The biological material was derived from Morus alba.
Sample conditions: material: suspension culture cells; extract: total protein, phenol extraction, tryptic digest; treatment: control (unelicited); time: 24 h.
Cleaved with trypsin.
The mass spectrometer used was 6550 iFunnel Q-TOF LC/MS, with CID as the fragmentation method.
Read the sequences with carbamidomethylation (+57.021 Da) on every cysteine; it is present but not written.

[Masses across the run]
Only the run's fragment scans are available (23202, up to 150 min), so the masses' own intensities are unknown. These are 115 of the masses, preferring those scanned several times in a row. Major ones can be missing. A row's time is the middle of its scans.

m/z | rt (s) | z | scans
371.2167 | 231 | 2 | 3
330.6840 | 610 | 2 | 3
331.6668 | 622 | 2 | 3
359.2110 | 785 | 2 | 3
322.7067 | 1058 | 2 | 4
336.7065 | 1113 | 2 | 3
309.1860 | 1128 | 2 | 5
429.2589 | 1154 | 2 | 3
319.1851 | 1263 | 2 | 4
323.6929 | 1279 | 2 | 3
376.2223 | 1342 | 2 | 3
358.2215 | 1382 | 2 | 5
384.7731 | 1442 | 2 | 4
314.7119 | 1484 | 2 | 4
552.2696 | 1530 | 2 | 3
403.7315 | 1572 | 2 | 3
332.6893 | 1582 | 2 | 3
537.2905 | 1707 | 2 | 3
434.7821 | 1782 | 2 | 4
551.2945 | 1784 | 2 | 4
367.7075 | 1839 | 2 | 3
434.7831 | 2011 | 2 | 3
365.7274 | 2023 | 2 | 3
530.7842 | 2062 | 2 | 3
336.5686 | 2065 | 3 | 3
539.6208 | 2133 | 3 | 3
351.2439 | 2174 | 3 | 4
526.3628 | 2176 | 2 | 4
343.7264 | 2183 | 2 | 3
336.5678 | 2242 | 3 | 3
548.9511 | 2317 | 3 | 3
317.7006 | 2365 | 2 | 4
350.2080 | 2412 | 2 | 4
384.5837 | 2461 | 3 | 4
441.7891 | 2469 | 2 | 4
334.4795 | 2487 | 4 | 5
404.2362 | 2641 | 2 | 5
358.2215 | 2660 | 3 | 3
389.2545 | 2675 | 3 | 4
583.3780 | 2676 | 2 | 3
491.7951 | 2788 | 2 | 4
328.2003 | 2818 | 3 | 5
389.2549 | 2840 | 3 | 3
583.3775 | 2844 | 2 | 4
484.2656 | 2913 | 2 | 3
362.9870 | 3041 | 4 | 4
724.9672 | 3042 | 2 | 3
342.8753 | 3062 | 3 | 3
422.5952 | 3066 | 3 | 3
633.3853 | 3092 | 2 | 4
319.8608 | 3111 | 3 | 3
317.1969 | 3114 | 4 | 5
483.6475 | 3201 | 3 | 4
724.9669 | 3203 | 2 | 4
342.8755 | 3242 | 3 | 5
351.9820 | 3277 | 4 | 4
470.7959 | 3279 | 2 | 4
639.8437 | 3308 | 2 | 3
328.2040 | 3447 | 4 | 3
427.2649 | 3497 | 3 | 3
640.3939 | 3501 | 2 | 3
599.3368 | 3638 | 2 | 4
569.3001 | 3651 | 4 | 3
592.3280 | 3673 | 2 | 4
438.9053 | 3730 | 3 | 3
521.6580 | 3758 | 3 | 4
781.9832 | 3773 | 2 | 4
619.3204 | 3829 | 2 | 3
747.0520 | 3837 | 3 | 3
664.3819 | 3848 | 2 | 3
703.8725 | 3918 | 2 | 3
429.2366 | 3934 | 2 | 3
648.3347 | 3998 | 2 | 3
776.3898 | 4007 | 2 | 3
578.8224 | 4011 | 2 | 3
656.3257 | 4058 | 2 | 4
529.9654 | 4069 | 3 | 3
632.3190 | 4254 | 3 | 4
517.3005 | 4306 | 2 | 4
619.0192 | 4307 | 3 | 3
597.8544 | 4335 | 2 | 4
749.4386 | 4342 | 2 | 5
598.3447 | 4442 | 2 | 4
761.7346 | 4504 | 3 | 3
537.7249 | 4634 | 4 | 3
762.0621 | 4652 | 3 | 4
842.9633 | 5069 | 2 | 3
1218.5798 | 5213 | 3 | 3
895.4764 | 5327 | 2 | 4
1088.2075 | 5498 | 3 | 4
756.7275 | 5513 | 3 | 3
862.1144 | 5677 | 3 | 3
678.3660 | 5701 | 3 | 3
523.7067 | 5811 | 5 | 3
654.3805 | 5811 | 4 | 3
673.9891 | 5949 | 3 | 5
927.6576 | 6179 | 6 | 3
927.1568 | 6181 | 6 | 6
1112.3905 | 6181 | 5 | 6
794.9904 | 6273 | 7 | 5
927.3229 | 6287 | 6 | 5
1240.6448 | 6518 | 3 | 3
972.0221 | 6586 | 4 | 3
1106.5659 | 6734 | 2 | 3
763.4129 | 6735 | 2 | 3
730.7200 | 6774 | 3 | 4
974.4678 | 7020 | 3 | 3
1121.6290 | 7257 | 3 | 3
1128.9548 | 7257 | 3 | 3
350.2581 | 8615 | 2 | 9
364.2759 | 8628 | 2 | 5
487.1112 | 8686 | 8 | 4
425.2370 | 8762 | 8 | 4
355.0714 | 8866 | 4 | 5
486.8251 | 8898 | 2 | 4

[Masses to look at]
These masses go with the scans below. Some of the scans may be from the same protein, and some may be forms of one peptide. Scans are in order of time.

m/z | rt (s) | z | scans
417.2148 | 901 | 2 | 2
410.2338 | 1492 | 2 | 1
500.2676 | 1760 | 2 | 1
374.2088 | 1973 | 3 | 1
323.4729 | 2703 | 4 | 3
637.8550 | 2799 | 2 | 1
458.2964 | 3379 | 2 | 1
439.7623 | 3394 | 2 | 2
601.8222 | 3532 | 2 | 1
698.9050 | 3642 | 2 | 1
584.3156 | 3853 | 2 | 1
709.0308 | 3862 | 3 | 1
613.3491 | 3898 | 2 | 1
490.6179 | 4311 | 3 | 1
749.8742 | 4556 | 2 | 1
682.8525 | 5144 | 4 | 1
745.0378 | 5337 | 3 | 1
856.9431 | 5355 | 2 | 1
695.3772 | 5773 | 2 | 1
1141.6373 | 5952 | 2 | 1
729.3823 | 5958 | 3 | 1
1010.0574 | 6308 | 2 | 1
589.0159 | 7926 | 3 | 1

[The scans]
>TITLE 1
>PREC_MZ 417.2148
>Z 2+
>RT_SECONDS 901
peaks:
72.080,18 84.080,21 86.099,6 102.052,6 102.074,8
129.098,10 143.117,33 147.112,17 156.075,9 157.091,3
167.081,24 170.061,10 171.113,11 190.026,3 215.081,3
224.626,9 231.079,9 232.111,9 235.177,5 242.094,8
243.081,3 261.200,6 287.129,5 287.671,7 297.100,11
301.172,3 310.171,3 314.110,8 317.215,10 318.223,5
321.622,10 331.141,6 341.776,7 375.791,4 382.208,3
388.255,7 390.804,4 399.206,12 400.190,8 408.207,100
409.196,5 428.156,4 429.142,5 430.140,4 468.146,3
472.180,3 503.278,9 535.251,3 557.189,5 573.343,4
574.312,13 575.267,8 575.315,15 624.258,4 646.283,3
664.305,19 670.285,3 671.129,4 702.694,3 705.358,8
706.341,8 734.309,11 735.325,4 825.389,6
Possible identities:
* QMADAGIK: high, 99%
Annotated peaks: imm. K-NH3 84.08 | y(1) 147.11 | a(2) 232.11 | b(2)-H2O 242.09 | b(2)-NH3 243.08 | b(3)-NH3 314.11 | y(3) 317.22 | b(3) 331.14 | y(4) 388.26 | precursor-H2O++ 408.21 | b(4)-H2O 428.16 | b(4)-NH3 429.14 | y(5) 503.28 | b(6)-NH3 557.19 | y(6) 574.31 | b(7)-NH3 670.29 | y(7) 705.36

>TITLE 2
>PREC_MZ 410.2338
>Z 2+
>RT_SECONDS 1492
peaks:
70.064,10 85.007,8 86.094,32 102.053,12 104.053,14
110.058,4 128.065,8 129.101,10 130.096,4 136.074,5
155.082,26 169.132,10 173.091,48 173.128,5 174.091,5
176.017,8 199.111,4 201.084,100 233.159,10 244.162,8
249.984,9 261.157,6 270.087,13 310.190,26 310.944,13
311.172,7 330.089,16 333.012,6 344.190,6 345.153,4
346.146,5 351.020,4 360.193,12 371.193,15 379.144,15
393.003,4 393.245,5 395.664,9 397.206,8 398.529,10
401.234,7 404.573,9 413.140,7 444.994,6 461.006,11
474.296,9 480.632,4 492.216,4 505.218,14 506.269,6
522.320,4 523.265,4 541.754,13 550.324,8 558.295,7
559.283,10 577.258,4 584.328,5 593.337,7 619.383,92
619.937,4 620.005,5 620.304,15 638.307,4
Possible identities:
* AEPVIYK: medium, 65%
Annotated peaks: imm. P 70.06 | imm. L/I 86.09 | imm. E 102.05 | y(1)-H2O 129.10 | imm. Y 136.07 | a(2) 173.09 | b(2) 201.08 | y(5)++ 310.19 | b(4) 397.21 | y(4) 522.32 | y(5) 619.38

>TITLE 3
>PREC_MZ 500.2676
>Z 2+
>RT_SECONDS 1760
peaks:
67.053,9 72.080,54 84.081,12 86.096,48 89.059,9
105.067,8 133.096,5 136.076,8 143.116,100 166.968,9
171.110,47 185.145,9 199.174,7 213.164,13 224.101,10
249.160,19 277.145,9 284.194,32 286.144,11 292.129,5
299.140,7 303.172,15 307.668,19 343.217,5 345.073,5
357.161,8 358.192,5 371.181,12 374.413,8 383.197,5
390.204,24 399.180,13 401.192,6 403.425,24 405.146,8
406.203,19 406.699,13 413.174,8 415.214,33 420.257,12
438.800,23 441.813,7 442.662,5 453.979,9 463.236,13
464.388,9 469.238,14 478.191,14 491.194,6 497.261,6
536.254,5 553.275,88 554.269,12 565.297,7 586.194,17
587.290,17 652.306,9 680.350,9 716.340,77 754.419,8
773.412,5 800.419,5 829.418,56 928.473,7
Possible identities:
* AVLYYSQR: high, 99%
Annotated peaks: imm. V 72.08 | imm. L/I 86.10 | imm. Y 136.08 | a(2) 143.12 | b(2) 171.11 | y(4)++ 277.15 | b(3) 284.19 | y(2)-NH3 286.14 | y(2) 303.17 | y(3) 390.20 | y(6)-H2O++ 406.20 | y(6)-NH3++ 406.70 | y(6)++ 415.21 | y(4)-NH3 536.25 | y(4) 553.28 | y(5) 716.34 | y(6) 829.42 | y(7) 928.47

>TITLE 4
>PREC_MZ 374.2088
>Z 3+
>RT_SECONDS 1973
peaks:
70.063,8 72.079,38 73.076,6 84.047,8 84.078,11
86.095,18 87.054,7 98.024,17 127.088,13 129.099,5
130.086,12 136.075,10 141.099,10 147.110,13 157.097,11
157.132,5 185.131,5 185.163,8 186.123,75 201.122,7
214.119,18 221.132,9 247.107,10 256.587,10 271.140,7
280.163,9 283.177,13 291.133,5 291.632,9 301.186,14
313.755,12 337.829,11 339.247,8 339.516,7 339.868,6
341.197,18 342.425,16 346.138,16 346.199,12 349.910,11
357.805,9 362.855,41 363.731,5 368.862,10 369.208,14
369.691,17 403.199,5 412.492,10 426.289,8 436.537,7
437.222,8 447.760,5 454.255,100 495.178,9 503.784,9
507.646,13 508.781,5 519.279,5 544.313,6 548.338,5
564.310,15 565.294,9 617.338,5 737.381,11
Possible identities:
* NVGLGHLEPGK: high, 99%
Annotated peaks: imm. P 70.06 | imm. V 72.08 | imm. L/I 86.10 | a(1) 87.05 | y(1)-NH3 130.09 | y(1) 147.11 | int. VG 157.10 | a(2) 186.12 | b(2) 214.12 | b(3) 271.14 | y(3)-H2O 283.18 | y(3) 301.19 | b(7)++ 346.20 | y(7)++ 369.21 | y(9)++ 454.26 | y(10)++ 503.78 | y(7) 737.38

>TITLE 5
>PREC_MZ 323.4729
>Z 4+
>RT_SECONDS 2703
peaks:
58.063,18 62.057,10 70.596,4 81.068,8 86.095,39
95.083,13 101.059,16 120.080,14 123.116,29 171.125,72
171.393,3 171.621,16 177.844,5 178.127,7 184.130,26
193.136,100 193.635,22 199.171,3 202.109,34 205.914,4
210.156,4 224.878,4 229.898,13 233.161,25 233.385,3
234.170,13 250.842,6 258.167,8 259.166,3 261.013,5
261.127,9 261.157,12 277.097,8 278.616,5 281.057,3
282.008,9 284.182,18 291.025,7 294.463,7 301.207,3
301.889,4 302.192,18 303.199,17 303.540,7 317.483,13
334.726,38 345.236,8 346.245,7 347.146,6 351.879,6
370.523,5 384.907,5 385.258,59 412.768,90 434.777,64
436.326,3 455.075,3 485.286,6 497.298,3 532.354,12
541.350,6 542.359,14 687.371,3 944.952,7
Possible identities: none found

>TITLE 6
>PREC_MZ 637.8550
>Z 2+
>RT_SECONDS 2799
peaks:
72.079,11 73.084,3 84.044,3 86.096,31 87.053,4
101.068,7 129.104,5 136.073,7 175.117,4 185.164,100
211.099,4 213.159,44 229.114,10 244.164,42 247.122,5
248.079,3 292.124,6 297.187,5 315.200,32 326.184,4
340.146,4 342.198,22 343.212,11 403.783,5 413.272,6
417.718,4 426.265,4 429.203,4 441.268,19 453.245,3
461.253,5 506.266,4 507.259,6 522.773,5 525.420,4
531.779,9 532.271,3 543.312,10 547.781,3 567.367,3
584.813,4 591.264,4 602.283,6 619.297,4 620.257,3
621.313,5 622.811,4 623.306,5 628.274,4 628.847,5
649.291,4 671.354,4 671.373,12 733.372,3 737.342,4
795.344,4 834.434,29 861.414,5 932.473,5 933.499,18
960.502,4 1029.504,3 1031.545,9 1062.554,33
Possible identities:
* LVEVYQEVAPK: high, 99%
Annotated peaks: imm. V 72.08 | imm. E-H2O 84.04 | imm. L/I 86.10 | imm. Y 136.07 | a(2) 185.16 | b(2) 213.16 | y(2) 244.16 | y(3) 315.20 | b(3) 342.20 | a(4) 413.27 | y(7)++ 417.72 | b(4) 441.27 | y(9)-H2O++ 522.77 | y(9)++ 531.78 | y(5) 543.31 | precursor-H2O++ 628.85 | y(6) 671.37 | y(7) 834.43 | y(8) 933.50 | b(8) 960.50 | b(9) 1031.55 | y(9) 1062.55

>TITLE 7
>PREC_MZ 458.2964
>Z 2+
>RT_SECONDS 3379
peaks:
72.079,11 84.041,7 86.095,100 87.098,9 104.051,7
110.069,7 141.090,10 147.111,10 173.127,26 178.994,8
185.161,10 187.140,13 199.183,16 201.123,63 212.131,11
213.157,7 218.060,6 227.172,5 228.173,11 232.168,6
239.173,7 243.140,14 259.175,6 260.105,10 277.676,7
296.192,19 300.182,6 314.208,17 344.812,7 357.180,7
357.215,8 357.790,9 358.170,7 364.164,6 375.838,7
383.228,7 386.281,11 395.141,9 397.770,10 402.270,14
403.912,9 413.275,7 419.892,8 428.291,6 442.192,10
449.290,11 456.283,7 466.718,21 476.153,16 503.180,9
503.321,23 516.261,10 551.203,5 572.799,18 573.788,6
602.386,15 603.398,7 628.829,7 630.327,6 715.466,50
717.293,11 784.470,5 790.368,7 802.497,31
Possible identities: unidentified

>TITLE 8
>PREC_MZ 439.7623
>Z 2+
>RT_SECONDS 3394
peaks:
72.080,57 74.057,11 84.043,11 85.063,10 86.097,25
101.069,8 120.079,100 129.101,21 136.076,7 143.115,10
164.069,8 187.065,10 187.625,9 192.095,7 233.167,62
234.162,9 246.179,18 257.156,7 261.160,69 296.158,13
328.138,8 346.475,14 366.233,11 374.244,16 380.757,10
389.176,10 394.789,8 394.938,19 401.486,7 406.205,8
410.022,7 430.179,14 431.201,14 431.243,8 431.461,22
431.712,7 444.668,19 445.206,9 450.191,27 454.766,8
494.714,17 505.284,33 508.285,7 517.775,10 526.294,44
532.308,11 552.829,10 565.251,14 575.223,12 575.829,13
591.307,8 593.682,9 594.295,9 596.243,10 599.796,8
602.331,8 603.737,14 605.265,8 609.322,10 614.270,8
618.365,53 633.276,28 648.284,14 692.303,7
Possible identities: unknown

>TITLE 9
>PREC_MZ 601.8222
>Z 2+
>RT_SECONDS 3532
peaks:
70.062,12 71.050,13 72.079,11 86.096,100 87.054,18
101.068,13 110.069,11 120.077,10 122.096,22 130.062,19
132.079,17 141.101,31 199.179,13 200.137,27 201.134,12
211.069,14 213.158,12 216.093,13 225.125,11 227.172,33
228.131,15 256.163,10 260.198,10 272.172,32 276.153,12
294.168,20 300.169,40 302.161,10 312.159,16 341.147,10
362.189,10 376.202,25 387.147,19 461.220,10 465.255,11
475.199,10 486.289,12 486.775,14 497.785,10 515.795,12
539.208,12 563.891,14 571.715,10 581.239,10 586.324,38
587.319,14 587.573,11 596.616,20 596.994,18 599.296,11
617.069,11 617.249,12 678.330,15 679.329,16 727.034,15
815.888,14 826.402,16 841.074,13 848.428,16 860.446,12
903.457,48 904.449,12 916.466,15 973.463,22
Possible identities:
* LWSMVPQDVK: low, 60%
Annotated peaks: imm. P 70.06 | imm. V 72.08 | imm. L/I 86.10 | a(2) 272.17 | b(2) 300.17 | int. PQD 341.15 | y(5) 586.32 | b(5)-H2O 599.30 | y(8) 903.46

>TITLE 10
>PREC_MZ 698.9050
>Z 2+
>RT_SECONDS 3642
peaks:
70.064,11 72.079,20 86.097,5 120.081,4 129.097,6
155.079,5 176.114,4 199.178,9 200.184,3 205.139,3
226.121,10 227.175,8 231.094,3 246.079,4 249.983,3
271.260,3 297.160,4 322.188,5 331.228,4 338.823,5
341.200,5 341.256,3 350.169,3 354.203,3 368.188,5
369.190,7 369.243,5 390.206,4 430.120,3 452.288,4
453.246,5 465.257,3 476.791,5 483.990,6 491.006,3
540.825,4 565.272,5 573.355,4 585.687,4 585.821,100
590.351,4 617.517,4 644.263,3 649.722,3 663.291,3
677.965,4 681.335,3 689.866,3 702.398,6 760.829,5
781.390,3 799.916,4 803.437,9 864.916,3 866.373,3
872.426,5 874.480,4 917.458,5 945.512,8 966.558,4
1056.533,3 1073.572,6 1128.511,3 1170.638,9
Possible identities:
* ILPGAAATEIELAK: high, 99%
Annotated peaks: imm. P 70.06 | imm. L/I 86.10 | int. PG 155.08 | a(2) 199.18 | b(2) 227.18 | int. TE 231.09 | y(3) 331.23 | int. PGAAA 368.19 | b(5) 452.29 | y(5) 573.36 | y(12)++ 585.82 | y(6) 702.40 | y(7) 803.44 | y(8) 874.48 | y(9) 945.51 | y(11)-NH3 1056.53 | y(11) 1073.57 | y(12) 1170.64

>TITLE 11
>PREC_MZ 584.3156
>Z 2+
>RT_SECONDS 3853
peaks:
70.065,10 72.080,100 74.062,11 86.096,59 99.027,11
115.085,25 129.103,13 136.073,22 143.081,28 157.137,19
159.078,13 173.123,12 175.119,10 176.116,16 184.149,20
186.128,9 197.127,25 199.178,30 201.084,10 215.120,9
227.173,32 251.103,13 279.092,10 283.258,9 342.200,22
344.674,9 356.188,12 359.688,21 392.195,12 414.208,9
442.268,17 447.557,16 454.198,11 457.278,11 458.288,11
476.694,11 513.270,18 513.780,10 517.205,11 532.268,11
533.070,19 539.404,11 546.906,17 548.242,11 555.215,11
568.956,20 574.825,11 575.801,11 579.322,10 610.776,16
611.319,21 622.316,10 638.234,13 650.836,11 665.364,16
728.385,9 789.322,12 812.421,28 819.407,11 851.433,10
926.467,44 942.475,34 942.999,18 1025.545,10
Possible identities:
* AAVNFDVLYR: high, 99%
Annotated peaks: imm. V 72.08 | imm. L/I 86.10 | a(2) 115.09 | imm. Y 136.07 | b(2) 143.08 | y(1) 175.12 | b(4) 356.19 | y(8)++ 513.27 | precursor-NH3++ 575.80 | y(5) 665.36 | y(6) 812.42 | y(7) 926.47 | y(8) 1025.55

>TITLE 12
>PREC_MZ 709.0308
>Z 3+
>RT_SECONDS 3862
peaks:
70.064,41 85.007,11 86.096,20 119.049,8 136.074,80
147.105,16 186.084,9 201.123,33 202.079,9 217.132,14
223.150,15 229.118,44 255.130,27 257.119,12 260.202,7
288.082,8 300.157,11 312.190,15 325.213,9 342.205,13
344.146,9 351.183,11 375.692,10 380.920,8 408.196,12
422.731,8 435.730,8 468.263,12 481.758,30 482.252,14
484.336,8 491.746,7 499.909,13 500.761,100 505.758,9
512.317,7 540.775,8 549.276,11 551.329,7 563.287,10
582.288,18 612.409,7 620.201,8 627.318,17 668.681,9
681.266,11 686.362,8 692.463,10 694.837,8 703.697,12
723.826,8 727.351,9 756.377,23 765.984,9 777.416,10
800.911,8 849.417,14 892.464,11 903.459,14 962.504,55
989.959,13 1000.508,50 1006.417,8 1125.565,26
Possible identities: none found

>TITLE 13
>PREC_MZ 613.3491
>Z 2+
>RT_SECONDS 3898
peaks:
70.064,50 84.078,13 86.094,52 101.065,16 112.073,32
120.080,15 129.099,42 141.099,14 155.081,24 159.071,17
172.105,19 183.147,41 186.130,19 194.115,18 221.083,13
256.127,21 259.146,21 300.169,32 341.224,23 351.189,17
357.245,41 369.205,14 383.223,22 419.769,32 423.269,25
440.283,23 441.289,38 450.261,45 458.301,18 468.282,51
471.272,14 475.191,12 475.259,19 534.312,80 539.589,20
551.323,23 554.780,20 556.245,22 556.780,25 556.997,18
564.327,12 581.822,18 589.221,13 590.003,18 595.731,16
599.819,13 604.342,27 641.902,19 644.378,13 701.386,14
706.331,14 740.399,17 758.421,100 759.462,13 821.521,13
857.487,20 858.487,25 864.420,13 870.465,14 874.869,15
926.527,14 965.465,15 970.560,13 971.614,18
Possible identities:
* TGPLVGGWTPIK: high, 99%
Annotated peaks: imm. P 70.06 | imm. L/I 86.09 | b(3) 256.13 | y(3) 357.25 | y(4)-H2O 440.28 | y(4) 458.30 | b(5) 468.28 | y(10)++ 534.31 | precursor-H2O++ 604.34 | y(5) 644.38 | y(6) 701.39 | y(7)-H2O 740.40 | y(7) 758.42 | y(8) 857.49 | y(9) 970.56

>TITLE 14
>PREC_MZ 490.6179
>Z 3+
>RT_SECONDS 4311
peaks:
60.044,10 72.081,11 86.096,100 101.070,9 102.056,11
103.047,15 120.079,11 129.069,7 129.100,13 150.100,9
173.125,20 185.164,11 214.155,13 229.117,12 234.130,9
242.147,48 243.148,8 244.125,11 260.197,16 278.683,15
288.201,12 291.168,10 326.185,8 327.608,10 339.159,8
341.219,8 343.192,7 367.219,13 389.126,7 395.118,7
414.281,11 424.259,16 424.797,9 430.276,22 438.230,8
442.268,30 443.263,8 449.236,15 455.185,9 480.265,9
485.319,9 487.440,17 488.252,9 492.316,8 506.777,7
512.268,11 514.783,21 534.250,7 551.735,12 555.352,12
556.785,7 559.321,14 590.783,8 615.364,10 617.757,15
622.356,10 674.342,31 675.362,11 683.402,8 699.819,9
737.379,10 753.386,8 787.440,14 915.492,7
Possible identities:
* AGITVIQIDEAALR: high, 99%
Annotated peaks: imm. V 72.08 | imm. L/I 86.10 | a(2) 101.07 | imm. E 102.06 | a(3) 214.16 | int. ID 229.12 | b(3) 242.15 | y(2) 288.20 | int. VIQ 341.22 | b(4) 343.19 | b(5)-H2O 424.26 | y(4) 430.28 | b(5) 442.27 | y(8)-H2O++ 449.24 | y(9)++ 514.78 | b(6) 555.35 | y(5) 559.32 | y(6) 674.34 | b(7) 683.40 | y(7) 787.44 | y(8) 915.49

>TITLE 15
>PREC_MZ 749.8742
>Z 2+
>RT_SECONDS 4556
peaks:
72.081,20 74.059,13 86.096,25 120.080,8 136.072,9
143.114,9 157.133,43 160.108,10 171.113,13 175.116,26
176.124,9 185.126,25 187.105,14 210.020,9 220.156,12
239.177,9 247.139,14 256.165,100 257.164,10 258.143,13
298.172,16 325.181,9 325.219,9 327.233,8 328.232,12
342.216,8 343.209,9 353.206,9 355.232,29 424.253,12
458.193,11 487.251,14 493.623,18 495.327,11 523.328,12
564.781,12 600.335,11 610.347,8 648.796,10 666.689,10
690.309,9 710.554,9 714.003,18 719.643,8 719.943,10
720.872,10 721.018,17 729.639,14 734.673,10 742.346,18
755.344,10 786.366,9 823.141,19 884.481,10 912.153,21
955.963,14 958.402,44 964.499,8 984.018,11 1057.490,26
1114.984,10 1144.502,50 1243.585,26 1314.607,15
Possible identities:
* AIAVSVGDWYFDR: high, 99%
Annotated peaks: imm. V 72.08 | imm. L/I 86.10 | imm. F 120.08 | a(2) 157.13 | int. AV 171.11 | y(1) 175.12 | b(2) 185.13 | b(3) 256.17 | int. AVS 258.14 | b(4) 355.23 | b(5)-H2O 424.25 | b(6)-H2O 523.33 | y(11)-H2O++ 648.80 | y(5) 786.37 | y(7) 958.40 | y(8) 1057.49 | y(9) 1144.50 | y(10) 1243.59 | y(11) 1314.61

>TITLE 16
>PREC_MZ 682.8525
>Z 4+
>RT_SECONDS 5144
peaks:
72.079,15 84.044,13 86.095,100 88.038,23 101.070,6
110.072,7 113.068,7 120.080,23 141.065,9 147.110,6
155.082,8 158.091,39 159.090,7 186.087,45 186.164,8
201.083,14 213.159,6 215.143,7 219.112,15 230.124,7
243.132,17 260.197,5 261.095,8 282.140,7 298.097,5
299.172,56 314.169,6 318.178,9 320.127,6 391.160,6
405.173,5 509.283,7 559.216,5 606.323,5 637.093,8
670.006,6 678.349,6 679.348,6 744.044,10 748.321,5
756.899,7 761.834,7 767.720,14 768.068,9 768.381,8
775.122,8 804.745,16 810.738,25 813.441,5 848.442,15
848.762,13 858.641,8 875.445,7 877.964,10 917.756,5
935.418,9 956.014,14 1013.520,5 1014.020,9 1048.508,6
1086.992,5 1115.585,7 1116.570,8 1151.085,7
Possible identities:
* NAIEAGFDGVEIHAAHGYLIDQFLK: fairly high, 90%
Annotated peaks: imm. V 72.08 | imm. E-H2O 84.04 | imm. L/I 86.10 | imm. D 88.04 | imm. Q 101.07 | imm. H 110.07 | imm. F 120.08 | y(1) 147.11 | a(2) 158.09 | b(2) 186.09 | int. IE 243.13 | y(2) 260.20 | b(3)-NH3 282.14 | b(3) 299.17 | int. AIE 314.17 | int. DQF 391.16 | int. EAGF 405.17 | precursor-H2O++++ 678.35 | y(20)+++ 744.04 | y(13)++ 756.90 | y(21)+++ 767.72 | y(22)+++ 810.74 | y(14)++ 813.44 | y(23)+++ 848.44 | y(15)++ 877.96 | y(17)++ 956.01 | y(18)++ 1013.52 | y(18)++ M+1 1014.02 | y(21)++ 1151.09

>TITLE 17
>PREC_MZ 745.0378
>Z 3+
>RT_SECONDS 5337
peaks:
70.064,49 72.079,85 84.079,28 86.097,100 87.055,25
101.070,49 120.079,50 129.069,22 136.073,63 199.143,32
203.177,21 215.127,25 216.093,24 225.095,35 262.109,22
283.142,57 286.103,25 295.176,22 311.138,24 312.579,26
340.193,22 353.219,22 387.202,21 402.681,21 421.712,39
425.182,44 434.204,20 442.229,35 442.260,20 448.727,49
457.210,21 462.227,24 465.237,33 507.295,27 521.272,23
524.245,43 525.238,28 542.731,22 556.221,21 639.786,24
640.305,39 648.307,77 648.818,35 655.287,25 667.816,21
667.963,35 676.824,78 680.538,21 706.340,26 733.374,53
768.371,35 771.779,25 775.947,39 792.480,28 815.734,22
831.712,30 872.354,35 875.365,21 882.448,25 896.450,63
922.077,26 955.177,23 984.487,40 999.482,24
Possible identities:
* YFNVMILGPSQSPYEGGVFK: fairly high, 90%
Annotated peaks: imm. P 70.06 | imm. V 72.08 | imm. K-NH3 84.08 | imm. L/I 86.10 | imm. N 87.06 | imm. Q 101.07 | imm. F 120.08 | a(2) 283.14 | b(2) 311.14 | b(3) 425.18 | y(8)++ 448.73 | y(5) 507.30 | b(4) 524.25 | y(12)++ 648.31 | b(5) 655.29 | y(13)-H2O++ 667.82 | y(13)++ 676.82 | y(14)++ 733.37 | b(6) 768.37 | y(8) 896.45

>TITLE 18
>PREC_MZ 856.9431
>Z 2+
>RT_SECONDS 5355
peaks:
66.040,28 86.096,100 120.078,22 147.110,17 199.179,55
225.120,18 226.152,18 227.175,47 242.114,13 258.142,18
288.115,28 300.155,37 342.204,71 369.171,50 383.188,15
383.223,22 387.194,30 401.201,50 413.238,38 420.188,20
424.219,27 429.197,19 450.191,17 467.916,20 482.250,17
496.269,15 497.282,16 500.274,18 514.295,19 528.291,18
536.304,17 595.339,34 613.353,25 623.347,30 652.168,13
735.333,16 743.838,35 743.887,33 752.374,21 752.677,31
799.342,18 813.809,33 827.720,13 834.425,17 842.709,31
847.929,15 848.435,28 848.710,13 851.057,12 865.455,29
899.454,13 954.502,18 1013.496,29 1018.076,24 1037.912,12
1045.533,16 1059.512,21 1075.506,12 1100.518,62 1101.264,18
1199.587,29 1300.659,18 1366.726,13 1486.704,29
Possible identities:
* LLDATVSNFESIFEK: high, 99%
Annotated peaks: imm. L/I 86.10 | imm. F 120.08 | y(1) 147.11 | a(2) 199.18 | b(2) 227.18 | y(2)-H2O 258.14 | int. LDA 300.16 | b(3) 342.20 | int. LDAT 401.20 | b(4) 413.24 | b(5)-H2O 496.27 | b(5) 514.30 | y(4) 536.30 | b(6)-H2O 595.34 | b(6) 613.35 | y(5) 623.35 | y(13)-NH3++ 735.33 | y(6) 752.37 | precursor-H2O++ 847.93 | precursor-NH3++ 848.44 | y(7) 899.45 | y(8) 1013.50 | y(9) 1100.52 | y(10) 1199.59 | y(11) 1300.66 | y(13) 1486.70

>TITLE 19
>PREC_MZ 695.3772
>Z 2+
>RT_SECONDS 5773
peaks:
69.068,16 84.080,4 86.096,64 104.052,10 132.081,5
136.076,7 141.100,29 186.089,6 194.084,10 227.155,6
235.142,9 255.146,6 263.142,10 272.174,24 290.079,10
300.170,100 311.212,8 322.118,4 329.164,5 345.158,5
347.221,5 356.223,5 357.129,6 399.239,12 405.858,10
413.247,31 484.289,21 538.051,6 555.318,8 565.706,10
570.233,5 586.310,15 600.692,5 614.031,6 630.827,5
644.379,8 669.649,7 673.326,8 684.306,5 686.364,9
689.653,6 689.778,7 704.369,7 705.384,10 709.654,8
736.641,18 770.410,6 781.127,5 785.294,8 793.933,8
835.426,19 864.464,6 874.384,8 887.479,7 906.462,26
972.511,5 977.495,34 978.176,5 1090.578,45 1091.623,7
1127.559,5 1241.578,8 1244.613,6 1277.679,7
Possible identities:
* IWLAAMEDLLSK: fairly high, 90%
Annotated peaks: imm. K-NH3 84.08 | imm. L/I 86.10 | imm. M 104.05 | a(2) 272.17 | b(2) 300.17 | b(3) 413.25 | b(4) 484.29 | b(5) 555.32 | b(6) 686.36 | y(6) 704.37 | y(7) 835.43 | y(8) 906.46 | y(9) 977.50 | y(10) 1090.58

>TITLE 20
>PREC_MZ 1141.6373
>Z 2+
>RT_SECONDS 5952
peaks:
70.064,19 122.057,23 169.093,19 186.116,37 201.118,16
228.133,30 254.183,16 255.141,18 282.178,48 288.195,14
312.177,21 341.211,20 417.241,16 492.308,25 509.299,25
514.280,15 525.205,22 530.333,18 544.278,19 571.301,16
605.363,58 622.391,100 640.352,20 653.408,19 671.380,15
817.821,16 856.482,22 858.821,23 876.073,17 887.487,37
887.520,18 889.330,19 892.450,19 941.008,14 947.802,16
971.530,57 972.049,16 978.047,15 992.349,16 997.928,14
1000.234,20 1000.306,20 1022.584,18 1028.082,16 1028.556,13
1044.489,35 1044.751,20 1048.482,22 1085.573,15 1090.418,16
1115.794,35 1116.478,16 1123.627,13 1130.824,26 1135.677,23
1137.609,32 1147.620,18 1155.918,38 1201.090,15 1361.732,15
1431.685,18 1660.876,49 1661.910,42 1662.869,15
Possible identities:
* LNLPALPTTTIGSFPQTLELR: high, 99%
Annotated peaks: imm. P 70.06 | b(2) 228.13 | int. LPA 282.18 | y(3) 417.24 | b(5) 509.30 | y(4) 530.33 | b(6)-NH3 605.36 | b(6) 622.39 | y(7) 856.48 | y(16)++ 887.49 | y(18)++ 971.53 | b(10) 1022.58 | y(19)++ 1028.08 | b(11) 1135.68 | y(10) 1147.62 | y(12) 1361.73 | y(15) 1660.88

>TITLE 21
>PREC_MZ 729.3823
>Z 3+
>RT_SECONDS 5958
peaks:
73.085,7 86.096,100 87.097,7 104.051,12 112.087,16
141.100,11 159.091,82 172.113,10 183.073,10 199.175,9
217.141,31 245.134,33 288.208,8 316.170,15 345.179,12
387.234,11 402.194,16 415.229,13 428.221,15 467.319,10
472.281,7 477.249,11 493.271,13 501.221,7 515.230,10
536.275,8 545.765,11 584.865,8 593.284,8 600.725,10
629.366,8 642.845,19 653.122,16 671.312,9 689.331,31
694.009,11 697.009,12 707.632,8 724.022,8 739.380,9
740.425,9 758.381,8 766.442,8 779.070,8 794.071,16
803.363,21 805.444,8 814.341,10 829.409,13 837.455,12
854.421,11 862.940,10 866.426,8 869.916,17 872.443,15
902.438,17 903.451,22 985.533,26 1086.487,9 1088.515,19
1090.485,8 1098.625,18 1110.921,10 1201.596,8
Possible identities:
* MLAVLE[+14.0157]SNILWVNPDCGLK: fairly high, 85%
Annotated peaks: imm. L/I 86.10 | imm. M 104.05 | imm. W 159.09 | a(2) 217.14 | b(2) 245.13 | b(3) 316.17 | y(7)++ 402.19 | b(4) 415.23 | y(4) 477.25 | y(6)-H2O 671.31 | y(6) 689.33 | y(13)++ 758.38 | y(7) 803.36 | b(8) 872.44 | y(8) 902.44 | b(9) 985.53 | y(9) 1088.52 | b(10) 1098.63 | y(10) 1201.60

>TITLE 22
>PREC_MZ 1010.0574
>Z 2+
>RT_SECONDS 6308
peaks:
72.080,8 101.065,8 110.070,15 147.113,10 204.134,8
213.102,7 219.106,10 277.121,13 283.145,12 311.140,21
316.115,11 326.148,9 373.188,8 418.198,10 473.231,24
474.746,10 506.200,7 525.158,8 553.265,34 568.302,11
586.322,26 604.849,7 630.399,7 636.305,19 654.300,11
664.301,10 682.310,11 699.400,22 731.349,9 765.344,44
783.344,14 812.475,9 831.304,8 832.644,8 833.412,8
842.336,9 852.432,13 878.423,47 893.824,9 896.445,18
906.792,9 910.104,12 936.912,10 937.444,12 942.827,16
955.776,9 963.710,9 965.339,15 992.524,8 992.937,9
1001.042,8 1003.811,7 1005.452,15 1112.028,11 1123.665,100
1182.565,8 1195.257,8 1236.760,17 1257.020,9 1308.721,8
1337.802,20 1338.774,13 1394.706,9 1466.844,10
Possible identities: unassigned

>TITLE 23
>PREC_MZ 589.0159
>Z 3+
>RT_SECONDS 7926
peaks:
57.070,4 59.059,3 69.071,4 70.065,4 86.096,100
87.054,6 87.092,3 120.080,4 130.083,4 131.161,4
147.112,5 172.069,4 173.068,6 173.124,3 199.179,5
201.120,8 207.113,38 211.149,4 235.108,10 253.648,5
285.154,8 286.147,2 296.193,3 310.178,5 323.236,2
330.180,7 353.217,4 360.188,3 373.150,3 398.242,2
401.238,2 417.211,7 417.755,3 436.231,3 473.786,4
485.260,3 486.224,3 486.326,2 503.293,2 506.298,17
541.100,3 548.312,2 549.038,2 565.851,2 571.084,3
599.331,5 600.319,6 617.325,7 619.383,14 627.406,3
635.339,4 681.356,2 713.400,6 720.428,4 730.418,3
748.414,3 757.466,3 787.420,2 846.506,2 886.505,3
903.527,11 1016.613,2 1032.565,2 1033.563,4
Possible identities:
* SFSLLSLIGS[+27.9949]ILPVYK: fairly high, 85%
Annotated peaks: imm. P 70.07 | imm. L/I 86.10 | imm. F 120.08 | y(1) 147.11 | a(2) 207.11 | b(2) 235.11 | y(4)++ 253.65 | y(2) 310.18 | int. SLLS 401.24 | b(4)-H2O 417.21 | y(4) 506.30 | b(5) 548.31 | y(10)++ 565.85 | b(6)-H2O 617.33 | y(5) 619.38 | b(6) 635.34 | a(7) 720.43 | b(7)-H2O 730.42 | b(7) 748.41 | y(8)-H2O 886.51 | b(10) 1033.56

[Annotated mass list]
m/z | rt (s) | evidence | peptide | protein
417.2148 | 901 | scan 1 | QMADAGIK | a variant or close relative of 5-methyltetrahydropteroyltriglutamate--homocysteine S-methyltransferase (W9R640)
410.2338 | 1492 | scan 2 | AEPVIYK (uncertain) | Thioredoxin-like protein Clot (W9QYW1), if the peptide is right
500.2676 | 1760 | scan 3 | AVLYYSQR | Putative 12-oxophytodienoate reductase 11 (W9S0R4)
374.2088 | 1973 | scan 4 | NVGLGHLEPGK | Alanyl-tRNA editing protein AlaX-L (W9R6Z4)
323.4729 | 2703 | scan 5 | unknown | -
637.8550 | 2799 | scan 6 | LVEVYQEVAPK | protein-disulfide reductase (W9S1Q2)
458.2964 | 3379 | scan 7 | unknown | -
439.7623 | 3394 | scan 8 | unknown | -
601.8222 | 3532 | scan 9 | LWSMVPQDVK (uncertain) | Large ribosomal subunit protein uL15/eL18 domain-containing protein (W9RTX6), if the peptide is right
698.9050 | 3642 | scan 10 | ILPGAAATEIELAK | CCT-theta (W9RAQ1)
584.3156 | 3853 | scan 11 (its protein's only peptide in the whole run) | AAVNFDVLYR | tRNA synthetases class I catalytic domain-containing protein (W9RYB7) (rests on one peptide)
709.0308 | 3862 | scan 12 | unknown | -
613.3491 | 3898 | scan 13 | TGPLVGGWTPIK | Cysteine proteinase inhibitor 5 (W9R7F6)
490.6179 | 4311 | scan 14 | AGITVIQIDEAALR | 5-methyltetrahydropteroyltriglutamate--homocysteine S-methyltransferase (W9R640)
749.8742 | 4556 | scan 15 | AIAVSVGDWYFDR | Pectin acetylesterase (W9QNJ6)
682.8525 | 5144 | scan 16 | NAIEAGFDGVEIHAAHGYLIDQFLK | a variant or close relative of Putative 12-oxophytodienoate reductase 11 (W9S0R4)
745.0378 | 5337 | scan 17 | YFNVMILGPSQSPYEGGVFK | E2 ubiquitin-conjugating enzyme (W9RHZ4)
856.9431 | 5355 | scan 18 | LLDATVSNFESIFEK | Thioredoxin-like protein Clot (W9QYW1)
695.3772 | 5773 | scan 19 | IWLAAMEDLLSK | Pectin acetylesterase (W9QNJ6)
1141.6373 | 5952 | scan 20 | LNLPALPTTTIGSFPQTLELR | 5-methyltetrahydropteroyltriglutamate--homocysteine S-methyltransferase (W9R640)
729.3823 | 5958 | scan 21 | MLAVLE[+14.0157]SNILWVNPDCGLK | 5-methyltetrahydropteroyltriglutamate--homocysteine S-methyltransferase (W9R640)
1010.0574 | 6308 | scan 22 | unknown | -
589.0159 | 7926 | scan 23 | SFSLLSLIGS[+27.9949]ILPVYK | 5-methyltetrahydropteroyltriglutamate--homocysteine S-methyltransferase (W9R640)

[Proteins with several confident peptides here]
- Scans 1, 14, 20, 21 and 23: 5 peptides of 5-methyltetrahydropteroyltriglutamate--homocysteine S-methyltransferase (L484_009365, W9R640, Morus notabilis) or of its close relatives.
- Scans 3 and 16: 2 peptides of Putative 12-oxophytodienoate reductase 11 (L484_014299, W9S0R4, Morus notabilis) or of its close relatives.
- Scans 15 and 19: 2 peptides of Pectin acetylesterase (L484_013894, W9QNJ6, Morus notabilis). These scans cover residues 174-185 and 281-293 of its 315 residues.